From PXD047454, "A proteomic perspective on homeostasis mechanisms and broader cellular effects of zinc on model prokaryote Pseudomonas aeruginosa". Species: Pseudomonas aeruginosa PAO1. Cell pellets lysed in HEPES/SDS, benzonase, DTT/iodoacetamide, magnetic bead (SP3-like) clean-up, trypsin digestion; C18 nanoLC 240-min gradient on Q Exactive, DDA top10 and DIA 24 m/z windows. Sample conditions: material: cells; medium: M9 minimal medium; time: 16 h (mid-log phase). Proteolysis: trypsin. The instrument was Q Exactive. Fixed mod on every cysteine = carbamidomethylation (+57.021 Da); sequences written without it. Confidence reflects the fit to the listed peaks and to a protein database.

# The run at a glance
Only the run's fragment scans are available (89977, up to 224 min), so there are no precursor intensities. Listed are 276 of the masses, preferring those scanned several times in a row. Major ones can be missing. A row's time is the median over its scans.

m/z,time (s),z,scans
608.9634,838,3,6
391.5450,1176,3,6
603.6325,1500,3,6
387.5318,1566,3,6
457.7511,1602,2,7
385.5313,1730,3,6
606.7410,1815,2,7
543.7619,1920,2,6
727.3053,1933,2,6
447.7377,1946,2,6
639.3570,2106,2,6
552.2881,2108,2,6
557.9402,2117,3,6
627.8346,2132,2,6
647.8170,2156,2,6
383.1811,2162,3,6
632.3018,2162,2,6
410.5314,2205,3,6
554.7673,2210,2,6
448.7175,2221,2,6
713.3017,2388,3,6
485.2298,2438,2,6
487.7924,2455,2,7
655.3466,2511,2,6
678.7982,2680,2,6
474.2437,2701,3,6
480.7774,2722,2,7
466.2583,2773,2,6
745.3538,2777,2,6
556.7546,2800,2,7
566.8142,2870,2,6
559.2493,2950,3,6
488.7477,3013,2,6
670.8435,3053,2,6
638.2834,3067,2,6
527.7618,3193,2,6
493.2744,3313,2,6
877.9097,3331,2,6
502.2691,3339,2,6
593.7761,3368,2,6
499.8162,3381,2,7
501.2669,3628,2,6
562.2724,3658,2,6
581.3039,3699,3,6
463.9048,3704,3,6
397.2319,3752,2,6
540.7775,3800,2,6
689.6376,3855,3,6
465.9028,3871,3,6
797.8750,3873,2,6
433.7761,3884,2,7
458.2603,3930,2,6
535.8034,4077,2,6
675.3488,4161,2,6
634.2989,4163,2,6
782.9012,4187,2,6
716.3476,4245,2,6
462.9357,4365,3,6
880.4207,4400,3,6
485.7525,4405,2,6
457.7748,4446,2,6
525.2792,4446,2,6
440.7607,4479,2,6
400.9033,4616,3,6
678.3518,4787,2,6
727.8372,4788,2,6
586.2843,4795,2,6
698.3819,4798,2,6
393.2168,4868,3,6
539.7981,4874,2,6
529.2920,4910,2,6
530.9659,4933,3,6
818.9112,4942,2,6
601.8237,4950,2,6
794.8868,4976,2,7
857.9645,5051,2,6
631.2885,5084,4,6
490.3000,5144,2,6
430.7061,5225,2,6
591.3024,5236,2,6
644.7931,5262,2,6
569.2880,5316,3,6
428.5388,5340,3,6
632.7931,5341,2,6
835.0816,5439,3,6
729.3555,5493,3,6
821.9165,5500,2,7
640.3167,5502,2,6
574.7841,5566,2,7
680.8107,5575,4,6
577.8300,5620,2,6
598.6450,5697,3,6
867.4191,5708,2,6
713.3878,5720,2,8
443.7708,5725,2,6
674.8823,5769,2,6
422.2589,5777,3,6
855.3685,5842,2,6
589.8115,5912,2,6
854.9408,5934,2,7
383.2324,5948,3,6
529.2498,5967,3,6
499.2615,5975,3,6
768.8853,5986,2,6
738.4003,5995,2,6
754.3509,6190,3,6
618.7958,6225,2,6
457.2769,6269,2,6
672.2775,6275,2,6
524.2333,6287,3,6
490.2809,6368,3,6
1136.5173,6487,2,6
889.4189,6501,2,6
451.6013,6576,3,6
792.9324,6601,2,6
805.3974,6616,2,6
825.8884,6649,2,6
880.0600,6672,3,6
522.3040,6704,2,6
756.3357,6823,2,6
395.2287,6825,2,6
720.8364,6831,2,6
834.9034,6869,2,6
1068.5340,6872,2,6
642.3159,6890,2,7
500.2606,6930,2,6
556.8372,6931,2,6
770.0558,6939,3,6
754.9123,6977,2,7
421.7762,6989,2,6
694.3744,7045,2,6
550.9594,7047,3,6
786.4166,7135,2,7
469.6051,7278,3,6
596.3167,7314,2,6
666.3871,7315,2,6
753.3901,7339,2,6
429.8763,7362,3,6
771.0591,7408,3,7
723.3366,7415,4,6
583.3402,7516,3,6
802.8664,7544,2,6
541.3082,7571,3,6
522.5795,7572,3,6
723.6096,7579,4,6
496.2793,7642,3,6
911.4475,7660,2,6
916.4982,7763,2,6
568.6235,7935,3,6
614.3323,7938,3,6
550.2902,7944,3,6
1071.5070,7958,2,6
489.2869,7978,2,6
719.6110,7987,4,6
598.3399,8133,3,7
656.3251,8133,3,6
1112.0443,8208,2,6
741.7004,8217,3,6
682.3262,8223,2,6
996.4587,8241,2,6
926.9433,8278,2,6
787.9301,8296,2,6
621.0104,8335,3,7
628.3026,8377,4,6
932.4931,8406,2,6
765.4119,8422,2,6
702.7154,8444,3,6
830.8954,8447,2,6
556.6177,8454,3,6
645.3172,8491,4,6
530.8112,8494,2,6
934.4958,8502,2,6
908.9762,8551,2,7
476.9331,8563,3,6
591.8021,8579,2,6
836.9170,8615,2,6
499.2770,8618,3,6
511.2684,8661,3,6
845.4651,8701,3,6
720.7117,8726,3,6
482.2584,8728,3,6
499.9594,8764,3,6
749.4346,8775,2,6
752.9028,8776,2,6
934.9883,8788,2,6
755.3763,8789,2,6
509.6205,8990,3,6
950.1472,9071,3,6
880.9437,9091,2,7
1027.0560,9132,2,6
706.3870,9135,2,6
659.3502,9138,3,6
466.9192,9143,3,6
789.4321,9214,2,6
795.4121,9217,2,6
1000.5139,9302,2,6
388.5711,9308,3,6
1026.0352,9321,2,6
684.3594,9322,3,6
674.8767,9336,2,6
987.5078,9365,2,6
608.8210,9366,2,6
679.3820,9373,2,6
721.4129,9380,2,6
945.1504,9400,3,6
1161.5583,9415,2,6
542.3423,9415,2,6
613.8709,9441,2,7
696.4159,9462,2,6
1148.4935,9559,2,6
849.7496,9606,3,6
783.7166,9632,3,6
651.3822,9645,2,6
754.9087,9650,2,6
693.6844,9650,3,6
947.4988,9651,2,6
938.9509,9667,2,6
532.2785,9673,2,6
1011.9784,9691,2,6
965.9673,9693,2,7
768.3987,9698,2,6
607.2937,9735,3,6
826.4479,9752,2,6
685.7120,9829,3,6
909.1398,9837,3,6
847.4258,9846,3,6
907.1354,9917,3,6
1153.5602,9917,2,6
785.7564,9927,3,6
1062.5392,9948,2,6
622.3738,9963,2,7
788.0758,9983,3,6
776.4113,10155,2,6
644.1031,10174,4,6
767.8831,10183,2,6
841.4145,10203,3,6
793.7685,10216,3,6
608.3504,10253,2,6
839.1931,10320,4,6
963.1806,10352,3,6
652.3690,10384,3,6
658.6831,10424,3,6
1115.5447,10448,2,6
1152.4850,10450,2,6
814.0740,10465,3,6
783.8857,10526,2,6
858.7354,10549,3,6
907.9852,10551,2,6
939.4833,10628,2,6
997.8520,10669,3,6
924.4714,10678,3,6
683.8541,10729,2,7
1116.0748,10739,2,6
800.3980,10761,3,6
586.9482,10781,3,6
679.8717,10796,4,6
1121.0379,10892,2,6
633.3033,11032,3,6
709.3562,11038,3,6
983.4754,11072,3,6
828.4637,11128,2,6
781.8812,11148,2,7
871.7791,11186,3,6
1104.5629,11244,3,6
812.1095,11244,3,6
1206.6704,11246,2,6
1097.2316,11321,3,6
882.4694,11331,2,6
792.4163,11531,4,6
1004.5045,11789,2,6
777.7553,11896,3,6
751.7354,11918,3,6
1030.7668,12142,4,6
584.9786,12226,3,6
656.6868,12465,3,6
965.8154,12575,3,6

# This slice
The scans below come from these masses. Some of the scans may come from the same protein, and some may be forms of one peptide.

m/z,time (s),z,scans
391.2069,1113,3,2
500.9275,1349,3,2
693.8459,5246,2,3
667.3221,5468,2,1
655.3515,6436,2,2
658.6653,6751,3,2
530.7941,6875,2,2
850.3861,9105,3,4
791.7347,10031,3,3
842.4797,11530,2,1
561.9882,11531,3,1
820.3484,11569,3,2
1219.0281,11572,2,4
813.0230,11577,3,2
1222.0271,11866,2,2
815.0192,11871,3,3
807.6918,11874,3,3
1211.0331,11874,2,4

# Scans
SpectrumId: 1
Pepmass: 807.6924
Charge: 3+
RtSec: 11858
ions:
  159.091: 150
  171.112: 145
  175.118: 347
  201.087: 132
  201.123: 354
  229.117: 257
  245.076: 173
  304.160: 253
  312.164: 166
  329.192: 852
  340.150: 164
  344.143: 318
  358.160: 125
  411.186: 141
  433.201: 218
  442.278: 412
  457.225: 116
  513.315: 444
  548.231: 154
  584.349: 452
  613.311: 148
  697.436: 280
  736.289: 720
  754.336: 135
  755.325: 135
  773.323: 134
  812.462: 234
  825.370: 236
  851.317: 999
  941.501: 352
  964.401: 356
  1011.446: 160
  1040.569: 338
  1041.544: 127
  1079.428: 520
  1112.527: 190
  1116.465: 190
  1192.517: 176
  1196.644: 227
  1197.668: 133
Fragment annotation: y1 (175.118), internal AE (201.087), internal SI (201.123), internal DL (229.117), b2 (245.076), y2 (304.160), b3-18 (340.150), internal IDD (344.143), b3 (358.160), b4-18 (411.186), y3 (433.201), internal IDDL (457.225), y4 (548.231), y6 (736.289), b7-18 (755.325), b7 (773.323), y7 (851.317), y8 (964.401), y9 (1079.428), b10 (1116.465), y10 (1192.517)
Candidate: EDLAEQSIDDLLDIDGMDEER (confident)

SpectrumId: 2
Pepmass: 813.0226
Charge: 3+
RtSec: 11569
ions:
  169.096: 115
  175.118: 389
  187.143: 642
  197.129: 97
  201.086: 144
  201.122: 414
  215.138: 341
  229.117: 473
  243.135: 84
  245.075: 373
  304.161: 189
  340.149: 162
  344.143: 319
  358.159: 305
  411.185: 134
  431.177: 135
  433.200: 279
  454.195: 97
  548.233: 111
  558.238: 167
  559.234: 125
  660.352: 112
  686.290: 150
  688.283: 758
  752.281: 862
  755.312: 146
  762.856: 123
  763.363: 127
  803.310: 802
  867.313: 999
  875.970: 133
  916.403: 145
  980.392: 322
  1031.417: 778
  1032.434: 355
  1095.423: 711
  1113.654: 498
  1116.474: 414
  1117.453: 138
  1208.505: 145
Relative to scan 1, the neutral mass is about 15.99 Da heavier. Recurring here: that scan's b2, b3, b10, y1, y2, y3 and y4. Shifted by that mass: that scan's y6 to 752.281, y7 to 867.313, y8 to 980.392, y9 to 1095.423, y10 to 1208.505.
Fragment annotation: y1 (175.118), internal AE (201.086), internal SI (201.122), internal DL (229.117), b2 (245.075), y2 (304.161), b3-18 (340.149), internal IDD (344.143), b3 (358.159), b4-18 (411.185), internal SIDD (431.177), y3 (433.200), y4 (548.233), b5 (558.238), b6 (686.290), y6-64 (688.283), y6 (752.281), b7-18 (755.312), y7-64 (803.310), y7 (867.313), y8-64 (916.403), y8 (980.392), y9-64 (1031.417), y9 (1095.423), b10 (1116.474), y10 (1208.505)
Candidate: EDLAEQSIDDLLDIDGM(+15.99)DEER (confident)

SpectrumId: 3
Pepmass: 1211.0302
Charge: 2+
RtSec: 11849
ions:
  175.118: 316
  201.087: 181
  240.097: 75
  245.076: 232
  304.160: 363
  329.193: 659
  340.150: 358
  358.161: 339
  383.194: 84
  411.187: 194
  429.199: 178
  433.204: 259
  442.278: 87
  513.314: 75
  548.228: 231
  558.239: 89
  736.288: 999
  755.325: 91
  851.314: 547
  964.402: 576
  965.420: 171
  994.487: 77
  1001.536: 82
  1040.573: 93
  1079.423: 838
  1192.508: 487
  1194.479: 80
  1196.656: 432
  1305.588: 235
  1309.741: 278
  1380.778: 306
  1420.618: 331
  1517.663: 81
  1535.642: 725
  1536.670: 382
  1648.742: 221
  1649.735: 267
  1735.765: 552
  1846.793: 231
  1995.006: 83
Same neutral mass as scan 1, at another charge and at about the same time. The peaks in common include that scan's y2, y3, y4, y6, y7, y8, y9 and y10.
Fragment annotation: y1 (175.118), internal AE (201.087), b2 (245.076), y2 (304.160), b3-18 (340.150), b3 (358.161), b4-18 (411.187), b4 (429.199), y3 (433.204), y4 (548.228), b5 (558.239), y6 (736.288), b7-18 (755.325), y7 (851.314), y8 (964.402), y9 (1079.423), y10 (1192.508), y11 (1305.588), y12 (1420.618), y13 (1535.642), y14 (1648.742), y14 M+1 (1649.735), y15 (1735.765), y16-17 (1846.793)
Candidate: EDLAEQSIDDLLDIDGMDEER (confident)

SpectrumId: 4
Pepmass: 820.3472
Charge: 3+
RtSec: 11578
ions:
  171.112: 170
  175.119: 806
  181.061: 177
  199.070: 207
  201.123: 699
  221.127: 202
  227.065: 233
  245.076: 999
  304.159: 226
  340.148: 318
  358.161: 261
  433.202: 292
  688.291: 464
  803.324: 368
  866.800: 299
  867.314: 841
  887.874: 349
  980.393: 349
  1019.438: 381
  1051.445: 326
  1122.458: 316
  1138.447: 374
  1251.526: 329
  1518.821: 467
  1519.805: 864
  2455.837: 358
Fragment annotation: y1 (175.119), internal SI (201.123), b2-18 (227.065), b2 (245.076), y2 (304.159), b3-18 (340.148), b3 (358.161), y3 (433.202), y6-64 (688.291), y7 (867.314), y8 (980.393), y18-64^2 (1019.438), y18^2 (1051.445), b10 (1138.447), b11 (1251.526)
Candidate: EDLAEQSIDDLLDIDGM(+15.99)DEER plus a sodium ion in place of a proton (+21.982 Da), site not determined (tentative)

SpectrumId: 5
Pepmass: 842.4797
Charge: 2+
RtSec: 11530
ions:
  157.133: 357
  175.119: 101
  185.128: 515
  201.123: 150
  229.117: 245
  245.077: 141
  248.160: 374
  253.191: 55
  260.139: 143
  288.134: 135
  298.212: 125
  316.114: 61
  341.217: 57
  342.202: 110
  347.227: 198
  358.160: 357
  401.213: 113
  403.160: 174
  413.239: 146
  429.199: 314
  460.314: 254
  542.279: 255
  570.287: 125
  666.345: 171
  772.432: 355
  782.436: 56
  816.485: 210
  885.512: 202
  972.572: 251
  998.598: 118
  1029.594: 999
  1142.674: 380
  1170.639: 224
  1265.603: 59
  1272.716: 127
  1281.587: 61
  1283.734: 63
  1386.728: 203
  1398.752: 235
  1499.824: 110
Fragment annotation: a2 (157.133), b2 (185.128), internal VT (201.123), internal LD (229.117), internal DE (245.077), y2 (248.160), b3 (298.212), internal NLL (341.217), internal LLD (342.202), y3 (347.227), internal LDE (358.160), b4 (413.239), y4 (460.314), b5 (542.279), y7 (816.485), y9 (972.572), y10 (1029.594), y11 (1142.674), y13 (1386.728), y14 (1499.824)
Candidate: ALLDELGGVENLLVTK (confident)
Likely interfering peptide: TWDLGDIIGAEGVLAR (2+, m/z 843.45): y1 (175.119), b2 (288.134), b3 (403.160), y8 (772.432), y9 (885.512), y10 (998.598), y12 (1170.639), y13 (1283.734), y14 (1398.752)

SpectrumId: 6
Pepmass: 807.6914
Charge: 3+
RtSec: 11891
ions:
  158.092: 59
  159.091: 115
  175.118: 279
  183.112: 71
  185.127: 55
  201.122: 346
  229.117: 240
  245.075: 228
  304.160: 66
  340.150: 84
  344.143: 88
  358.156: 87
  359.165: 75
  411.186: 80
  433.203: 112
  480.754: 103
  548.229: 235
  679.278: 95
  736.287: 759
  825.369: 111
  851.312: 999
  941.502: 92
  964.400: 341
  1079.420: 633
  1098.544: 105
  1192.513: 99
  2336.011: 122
Same precursor as scan 1. The peaks in common include scan 1's y2, y3, y4, y6, y7, y8, y9 and y10.
Fragment annotation: y1-17 (158.092), y1 (175.118), internal SI-18 (183.112), internal LA (185.127), internal SI (201.122), internal DL (229.117), b2 (245.075), y2 (304.160), b3-18 (340.150), internal IDD (344.143), b3 (358.156), b4-18 (411.186), y3 (433.203), y4 (548.229), y5 (679.278), y6 (736.287), y7 (851.312), y8 (964.400), y9 (1079.420), y10 (1192.513)
Candidate: EDLAEQSIDDLLDIDGMDEER (confident)

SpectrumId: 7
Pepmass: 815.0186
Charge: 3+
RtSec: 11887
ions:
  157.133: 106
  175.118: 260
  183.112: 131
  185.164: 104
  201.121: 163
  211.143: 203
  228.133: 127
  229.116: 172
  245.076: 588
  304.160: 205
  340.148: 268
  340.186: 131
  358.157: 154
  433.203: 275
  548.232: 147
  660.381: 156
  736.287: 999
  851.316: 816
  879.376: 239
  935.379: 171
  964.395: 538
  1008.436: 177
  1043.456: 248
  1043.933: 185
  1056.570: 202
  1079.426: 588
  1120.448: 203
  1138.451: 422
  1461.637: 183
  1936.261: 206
Compared with scan 1, the neutral mass is about 21.98 Da heavier. The peaks in common include scan 1's y1, y2, y3, y4, y6, y7, y8 and y9. Moved by the same mass: scan 1's b10 to 1138.451.
Fragment annotation: y1 (175.118), internal SI-18 (183.112), internal SI (201.121), internal DL (229.116), b2 (245.076), y2 (304.160), b3-18 (340.148), b3 (358.157), y3 (433.203), y4 (548.232), y6 (736.287), y7 (851.316), y15^2 (879.376), y8 (964.395), y18^2 (1043.456), y9 (1079.426), b10-18 (1120.448), b10 (1138.451), b13-18 (1461.637)
Candidate: EDLAEQSIDDLLDIDGMDEER and a sodium ion in place of a proton (+21.982 Da), position not fixed by the fragments (fairly confident)

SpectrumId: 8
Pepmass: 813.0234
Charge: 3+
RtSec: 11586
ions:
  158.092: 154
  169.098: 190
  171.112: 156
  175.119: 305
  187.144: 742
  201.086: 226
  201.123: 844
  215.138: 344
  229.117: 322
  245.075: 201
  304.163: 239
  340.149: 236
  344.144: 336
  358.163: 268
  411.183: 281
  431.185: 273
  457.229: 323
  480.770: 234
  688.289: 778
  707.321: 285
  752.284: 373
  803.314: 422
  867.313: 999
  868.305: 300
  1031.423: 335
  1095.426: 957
Same precursor as scan 2 and at about the same time. Recurring here: that scan's b2, b3, y1, y2, y6, y7 and y9.
Fragment annotation: y1-17 (158.092), y1 (175.119), b2 (245.075), y2 (304.163), b3-18 (340.149), internal IDD (344.144), b3 (358.163), b4-18 (411.183), internal IDDL (457.229), y6-64 (688.289), y6 (752.284), y7-64 (803.314), y7 (867.313), y9-64 (1031.423), y9 (1095.426)
Candidate: EDLAEQSIDDLLDIDGM(+15.99)DEER (fairly confident)

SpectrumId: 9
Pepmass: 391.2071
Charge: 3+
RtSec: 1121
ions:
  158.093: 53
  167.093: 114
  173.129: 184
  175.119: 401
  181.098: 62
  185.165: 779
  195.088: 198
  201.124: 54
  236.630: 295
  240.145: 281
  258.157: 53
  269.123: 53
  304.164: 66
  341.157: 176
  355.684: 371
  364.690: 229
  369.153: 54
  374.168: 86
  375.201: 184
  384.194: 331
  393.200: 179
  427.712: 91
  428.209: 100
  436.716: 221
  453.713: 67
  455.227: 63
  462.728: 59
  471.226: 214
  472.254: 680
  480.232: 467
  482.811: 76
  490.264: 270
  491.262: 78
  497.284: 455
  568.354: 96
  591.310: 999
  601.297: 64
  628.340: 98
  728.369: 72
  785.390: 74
Fragment annotation: y1-17 (158.093), internal GH-28 (167.093), internal IS-28 (173.129), y1 (175.119), a2 (185.165), internal GH (195.088), internal IS (201.124), y4-18^2 (236.630), y2 (304.164), y6-18^2 (355.684), y6^2 (364.690), internal SSGH (369.153), y3-17 (374.168), y7-18^2 (384.194), y7^2 (393.200), y8-18^2 (427.712), y8^2 (436.716), y9-18^2 (471.226), y4-18 (472.254), y9^2 (480.232), y4 (490.264), y5 (591.310), y6 (728.369), y7 (785.390)
Candidate: VISSGHTVSER (confident)

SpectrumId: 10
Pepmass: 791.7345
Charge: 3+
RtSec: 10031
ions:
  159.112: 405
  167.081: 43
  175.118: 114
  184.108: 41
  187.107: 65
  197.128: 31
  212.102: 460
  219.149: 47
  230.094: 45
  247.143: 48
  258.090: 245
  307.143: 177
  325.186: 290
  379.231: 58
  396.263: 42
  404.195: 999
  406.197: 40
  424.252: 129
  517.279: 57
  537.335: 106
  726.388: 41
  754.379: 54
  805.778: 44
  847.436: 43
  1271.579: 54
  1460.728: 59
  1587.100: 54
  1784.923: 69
Fragment annotation: a2 (159.112), internal PN-28 (184.108), b2 (187.107), internal VP (197.128), internal PN (212.102), internal PC-28 (230.094), internal PC (258.090), y2 (307.143), internal PNL (325.186), y3 (404.195), internal VPNL (424.252), y4 (517.279), internal PNLVI (537.335), b13^2 (726.388), b15^2 (847.436), y10 (1271.579)
Candidate: SVPNLVILEHDAYQNYIPCK (fairly confident)

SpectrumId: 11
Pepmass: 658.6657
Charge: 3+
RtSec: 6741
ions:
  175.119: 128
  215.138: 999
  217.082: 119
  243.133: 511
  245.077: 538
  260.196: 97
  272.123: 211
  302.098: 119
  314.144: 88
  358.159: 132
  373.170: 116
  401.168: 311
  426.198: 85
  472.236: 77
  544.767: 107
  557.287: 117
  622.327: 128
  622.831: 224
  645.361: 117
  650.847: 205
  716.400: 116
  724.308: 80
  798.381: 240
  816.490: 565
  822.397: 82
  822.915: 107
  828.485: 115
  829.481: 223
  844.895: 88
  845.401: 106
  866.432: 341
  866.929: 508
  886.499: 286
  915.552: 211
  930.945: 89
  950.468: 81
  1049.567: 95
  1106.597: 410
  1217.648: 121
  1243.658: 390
Fragment annotation: y1 (175.119), a2 (215.138), internal ES (217.082), b2 (243.133), b5-18 (426.198), y12^2 (622.327), y6 (645.361), y7 (716.400), y17^2 (822.915), y8 (829.481), y18^2 (866.432), y18^2 M+1 (866.929), y9 (886.499), y19^2 (930.945), y10 (1049.567), y11 (1106.597), y12 (1243.658)
Candidate: LESGGGMVHGYGLAASQLAR (confident)

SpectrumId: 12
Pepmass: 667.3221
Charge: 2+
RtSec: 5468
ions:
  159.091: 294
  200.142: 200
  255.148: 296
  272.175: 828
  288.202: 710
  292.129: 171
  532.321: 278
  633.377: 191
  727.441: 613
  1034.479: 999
Fragment annotation: imm(W) (159.091), a2 (272.175), y2 (288.202), y9 (1034.479)
Candidate: WLSSEEQADLR (tentative)

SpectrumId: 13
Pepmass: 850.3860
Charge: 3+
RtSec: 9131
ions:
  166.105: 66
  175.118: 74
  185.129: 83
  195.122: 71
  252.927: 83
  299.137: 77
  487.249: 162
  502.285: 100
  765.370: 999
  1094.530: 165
Fragment annotation: y1 (175.118), y6 (765.370), y9 (1094.530)
Candidate: SKEDSFEM(+15.99)EGTVVDTLPNTMFR (tentative)

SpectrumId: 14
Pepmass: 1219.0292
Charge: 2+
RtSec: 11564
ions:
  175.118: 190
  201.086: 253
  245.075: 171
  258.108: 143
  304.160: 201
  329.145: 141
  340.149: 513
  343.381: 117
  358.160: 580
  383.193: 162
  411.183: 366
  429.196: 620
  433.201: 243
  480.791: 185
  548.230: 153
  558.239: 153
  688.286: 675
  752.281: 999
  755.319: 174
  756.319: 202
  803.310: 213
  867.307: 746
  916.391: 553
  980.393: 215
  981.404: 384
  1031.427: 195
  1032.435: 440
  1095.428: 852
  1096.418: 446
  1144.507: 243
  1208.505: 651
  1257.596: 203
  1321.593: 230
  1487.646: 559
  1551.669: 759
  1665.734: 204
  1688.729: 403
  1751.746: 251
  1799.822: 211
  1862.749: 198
Same neutral mass as scan 2, in a different charge state and at about the same time. Shared peaks include scan 2's y2, y3, y4, y6, y7, y8, y9 and y10.
Fragment annotation: y1 (175.118), internal AE (201.086), b2 (245.075), internal EQ (258.108), y2 (304.160), internal AEQ (329.145), b3-18 (340.149), b3 (358.160), b4-18 (411.183), b4 (429.196), y3 (433.201), y4 (548.230), b5 (558.239), y6-64 (688.286), y6 (752.281), b7-18 (755.319), y7-64 (803.310), y7 (867.307), y8-64 (916.391), y8 (980.393), y9-64 (1031.427), y9 (1095.428), y10-64 (1144.507), y10 (1208.505), y11-64 (1257.596), y11 (1321.593), y13-64 (1487.646), y15 (1751.746)
Candidate: EDLAEQSIDDLLDIDGM(+15.99)DEER (confident)

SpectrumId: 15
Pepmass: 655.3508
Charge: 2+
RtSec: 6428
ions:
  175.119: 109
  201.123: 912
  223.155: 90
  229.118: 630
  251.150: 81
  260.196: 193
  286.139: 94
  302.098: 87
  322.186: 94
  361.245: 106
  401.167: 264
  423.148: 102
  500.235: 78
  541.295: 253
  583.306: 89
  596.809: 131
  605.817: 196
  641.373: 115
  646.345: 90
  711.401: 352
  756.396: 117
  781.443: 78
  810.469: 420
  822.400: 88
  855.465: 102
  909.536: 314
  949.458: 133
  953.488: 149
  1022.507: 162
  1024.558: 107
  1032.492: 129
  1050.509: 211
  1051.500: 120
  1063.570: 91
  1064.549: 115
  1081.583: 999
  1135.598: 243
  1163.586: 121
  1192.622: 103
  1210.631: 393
Fragment annotation: none made
Candidate: no confident match

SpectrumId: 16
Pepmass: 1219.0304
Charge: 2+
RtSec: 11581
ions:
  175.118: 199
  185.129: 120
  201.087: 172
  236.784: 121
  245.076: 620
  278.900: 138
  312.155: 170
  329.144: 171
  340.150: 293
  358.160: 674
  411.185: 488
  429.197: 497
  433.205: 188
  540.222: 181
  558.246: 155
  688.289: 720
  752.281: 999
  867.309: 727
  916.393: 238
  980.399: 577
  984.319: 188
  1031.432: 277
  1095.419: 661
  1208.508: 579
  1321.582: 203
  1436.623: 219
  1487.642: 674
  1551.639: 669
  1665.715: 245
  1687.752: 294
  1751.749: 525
The same neutral mass as scan 2, in a different charge state and at about the same time. Shared peaks include that scan's b5, y1, y3, y6, y7, y8, y9 and y10.
Fragment annotation: y1 (175.118), internal LA (185.129), internal AE (201.087), b2 (245.076), internal AEQ (329.144), b3-18 (340.150), b3 (358.160), b4-18 (411.185), b4 (429.197), y3 (433.205), b5-18 (540.222), b5 (558.246), y6-64 (688.289), y6 (752.281), y7 (867.309), y8-64 (916.393), y8 (980.399), y18-18^2 (1031.432), y9 (1095.419), y10 (1208.508), y11 (1321.582), y12 (1436.623), y13-64 (1487.642), y13 (1551.639), y15-64 (1687.752), y15 (1751.749)
Candidate: EDLAEQSIDDLLDIDGM(+15.99)DEER (confident)

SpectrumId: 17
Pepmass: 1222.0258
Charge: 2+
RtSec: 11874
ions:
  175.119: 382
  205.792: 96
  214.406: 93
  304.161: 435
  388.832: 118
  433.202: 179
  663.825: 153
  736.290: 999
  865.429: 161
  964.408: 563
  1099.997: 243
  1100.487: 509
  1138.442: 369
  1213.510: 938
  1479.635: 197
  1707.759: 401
Fragment annotation: y1 (175.119), y2 (304.161), y3 (433.202), y6 (736.290), y8 (964.408), b10 (1138.442), prec-17^2 (1213.510), b13 (1479.635), b15 (1707.759)
Candidate: EDLAEQSIDDLLDIDGMDEER, carrying a sodium ion in place of a proton (+21.982 Da) at an undetermined site (tentative)

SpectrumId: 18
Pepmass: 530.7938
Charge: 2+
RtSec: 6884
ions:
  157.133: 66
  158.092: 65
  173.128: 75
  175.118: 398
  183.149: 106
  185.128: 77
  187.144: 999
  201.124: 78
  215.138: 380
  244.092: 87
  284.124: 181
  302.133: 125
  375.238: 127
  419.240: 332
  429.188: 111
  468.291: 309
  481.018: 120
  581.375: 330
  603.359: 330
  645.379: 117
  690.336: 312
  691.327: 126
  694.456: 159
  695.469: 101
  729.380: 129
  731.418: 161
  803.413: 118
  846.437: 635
Fragment annotation: internal AL-28 (157.133), y1-17 (158.092), y1 (175.118), internal AL (185.128), a2 (187.144), b2 (215.138), internal DQ (244.092), y3 (419.240), y5 (603.359), y6 (731.418), y7 (846.437)
Candidate: TLDQALPFR (confident)

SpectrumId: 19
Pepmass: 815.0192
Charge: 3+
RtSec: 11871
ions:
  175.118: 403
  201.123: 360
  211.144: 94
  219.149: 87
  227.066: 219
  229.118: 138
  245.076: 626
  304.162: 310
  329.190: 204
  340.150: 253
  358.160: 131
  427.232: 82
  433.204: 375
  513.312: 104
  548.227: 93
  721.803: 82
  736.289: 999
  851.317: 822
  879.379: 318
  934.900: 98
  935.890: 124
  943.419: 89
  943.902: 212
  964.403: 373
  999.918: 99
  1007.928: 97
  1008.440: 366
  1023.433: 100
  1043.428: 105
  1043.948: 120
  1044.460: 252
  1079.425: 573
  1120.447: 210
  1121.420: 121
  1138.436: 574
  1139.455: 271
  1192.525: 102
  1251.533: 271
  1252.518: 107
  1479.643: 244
Same precursor as scan 7 and at about the same time. A modification may sit on another residue here, which would move the fragments between the two sites. Shared peaks include scan 7's y2, y3, y4, y6, y7, y8, y9 and y15^2.
Fragment annotation: y1 (175.118), internal SI (201.123), b2-18 (227.066), internal DL (229.118), b2 (245.076), y2 (304.162), b3-18 (340.150), b3 (358.160), y3 (433.204), y4 (548.227), y12^2 (721.803), y6 (736.289), y7 (851.317), y15^2 (879.379), y16-17^2 (934.900), y16^2 (943.419), y8 (964.403), y17^2 (1007.928), y9 (1079.425), b10-18 (1120.447), b10-17 (1121.420), b10 (1138.436), y10 (1192.525), b11 (1251.533), b13 (1479.643)
Candidate: EDLAEQSIDDLLDIDGMDEER + a sodium ion in place of a proton (+21.982 Da) (site open) (fairly confident)

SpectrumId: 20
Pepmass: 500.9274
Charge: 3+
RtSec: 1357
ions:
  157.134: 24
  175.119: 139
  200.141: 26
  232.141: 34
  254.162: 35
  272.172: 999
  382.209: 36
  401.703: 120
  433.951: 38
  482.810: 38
Fragment annotation: a2 (157.134), y1 (175.119), y2-18 (254.162), y2 (272.172), b7^2 (401.703)
Candidate: IAQHTHNLQADPR (fairly confident)

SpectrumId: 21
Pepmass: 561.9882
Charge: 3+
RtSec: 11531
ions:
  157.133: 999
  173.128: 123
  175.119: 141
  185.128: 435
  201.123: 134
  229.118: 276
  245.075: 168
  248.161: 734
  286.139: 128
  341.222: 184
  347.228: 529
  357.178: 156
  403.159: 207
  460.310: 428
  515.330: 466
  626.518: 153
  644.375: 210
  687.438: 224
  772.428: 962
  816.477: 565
The same neutral mass as scan 5, at another charge and at about the same time. Recurring here: that scan's b2, y2, y3, y4 and y7.
Fragment annotation: a2 (157.133), internal VT-28 (173.128), b2 (185.128), internal VT (201.123), internal LD (229.118), internal DE (245.075), y2 (248.161), internal GVE (286.139), y3 (347.228), internal ENL (357.178), y4 (460.310), y6 (687.438), y7 (816.477)
Candidate: ALLDELGGVENLLVTK (fairly confident)

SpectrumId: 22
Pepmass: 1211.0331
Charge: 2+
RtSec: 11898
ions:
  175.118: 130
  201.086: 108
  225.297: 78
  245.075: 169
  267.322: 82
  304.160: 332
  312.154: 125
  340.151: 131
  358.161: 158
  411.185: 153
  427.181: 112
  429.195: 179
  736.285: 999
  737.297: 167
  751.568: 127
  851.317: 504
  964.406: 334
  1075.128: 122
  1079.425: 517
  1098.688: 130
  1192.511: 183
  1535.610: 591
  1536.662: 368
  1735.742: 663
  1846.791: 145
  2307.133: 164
Same neutral mass as scan 6, in a different charge state and at about the same time. Shared peaks include that scan's b3, y1, y2, y6, y7, y8, y9 and y10.
Fragment annotation: y1 (175.118), internal AE (201.086), b2 (245.075), y2 (304.160), b3-18 (340.151), b3 (358.161), b4-18 (411.185), b4 (429.195), y6 (736.285), y7 (851.317), y8 (964.406), y9 (1079.425), y10 (1192.511), y15 (1735.742), y16-17 (1846.791)
Candidate: EDLAEQSIDDLLDIDGMDEER (confident)

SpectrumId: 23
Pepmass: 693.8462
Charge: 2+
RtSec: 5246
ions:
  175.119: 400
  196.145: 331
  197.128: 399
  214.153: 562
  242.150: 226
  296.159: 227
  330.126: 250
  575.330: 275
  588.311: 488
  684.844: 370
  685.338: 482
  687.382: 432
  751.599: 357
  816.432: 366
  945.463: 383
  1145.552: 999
Fragment annotation: y1 (175.119), a2 (214.153), b2 (242.150), b3-17 (296.159), y6 (588.311), prec-18^2 (684.844), prec-17^2 (685.338), y7 (687.382), y8 (816.432), y9 (945.463), y11 (1145.552)
Candidate: QLAEEEVAAAAER (confident)

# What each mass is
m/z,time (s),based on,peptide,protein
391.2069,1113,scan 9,VISSGHTVSER,Spore protein YkvP/CgeB glycosyl transferase-like domain-containing protein (Q9HUG4)
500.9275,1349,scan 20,IAQHTHNLQADPR,Uncharacterized protein (Q9HW16)
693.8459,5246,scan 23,QLAEEEVAAAAER,Uncharacterized protein (Q9HW16)
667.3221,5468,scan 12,WLSSEEQADLR (uncertain),"Spore protein YkvP/CgeB glycosyl transferase-like domain-containing protein (Q9HUG4), if the peptide is right"
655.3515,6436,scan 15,unknown,-
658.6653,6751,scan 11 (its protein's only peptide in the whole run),LESGGGMVHGYGLAASQLAR,Probable protease (Q9I2R3) (rests on one peptide)
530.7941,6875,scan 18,TLDQALPFR,PA0148 (or a close relative)
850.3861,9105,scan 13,SKEDSFEM(+15.99)EGTVVDTLPNTMFR (uncertain),"infA, if the peptide is right"
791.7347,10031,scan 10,SVPNLVILEHDAYQNYIPCK,Spore protein YkvP/CgeB glycosyl transferase-like domain-containing protein (Q9HUG4)
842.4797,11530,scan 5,ALLDELGGVENLLVTK,Spore protein YkvP/CgeB glycosyl transferase-like domain-containing protein (Q9HUG4)
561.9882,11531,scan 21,ALLDELGGVENLLVTK,Spore protein YkvP/CgeB glycosyl transferase-like domain-containing protein (Q9HUG4)
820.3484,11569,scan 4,EDLAEQSIDDLLDIDGM(+15.99)DEER with a sodium ion in place of a proton (+21.982 Da); the site is not settled (only a guess),"nusA, if the peptide is right"
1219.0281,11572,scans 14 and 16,EDLAEQSIDDLLDIDGM(+15.99)DEER,nusA
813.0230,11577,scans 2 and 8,EDLAEQSIDDLLDIDGM(+15.99)DEER,nusA
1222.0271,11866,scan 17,"EDLAEQSIDDLLDIDGMDEER, carrying a sodium ion in place of a proton (+21.982 Da) at an undetermined site (only a guess)","nusA, if the peptide is right"
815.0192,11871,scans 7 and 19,EDLAEQSIDDLLDIDGMDEER with a sodium ion in place of a proton (+21.982 Da) (unlocalised),nusA
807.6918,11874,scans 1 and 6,EDLAEQSIDDLLDIDGMDEER,nusA
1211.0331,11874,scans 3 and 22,EDLAEQSIDDLLDIDGMDEER,nusA

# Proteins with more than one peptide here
- Scans 5, 9, 10 and 21: 3 peptides of Spore protein YkvP/CgeB glycosyl transferase-like domain-containing protein (PA5001, Q9HUG4). These scans cover residues 75-94, 111-121 and 168-183 of its 318 residues. Scan 12 may belong here too.
- Scans 20 and 23: 2 peptides of Uncharacterized protein (PA4388, Q9HW16). These scans cover residues 54-66 and 93-105 of its 244 residues.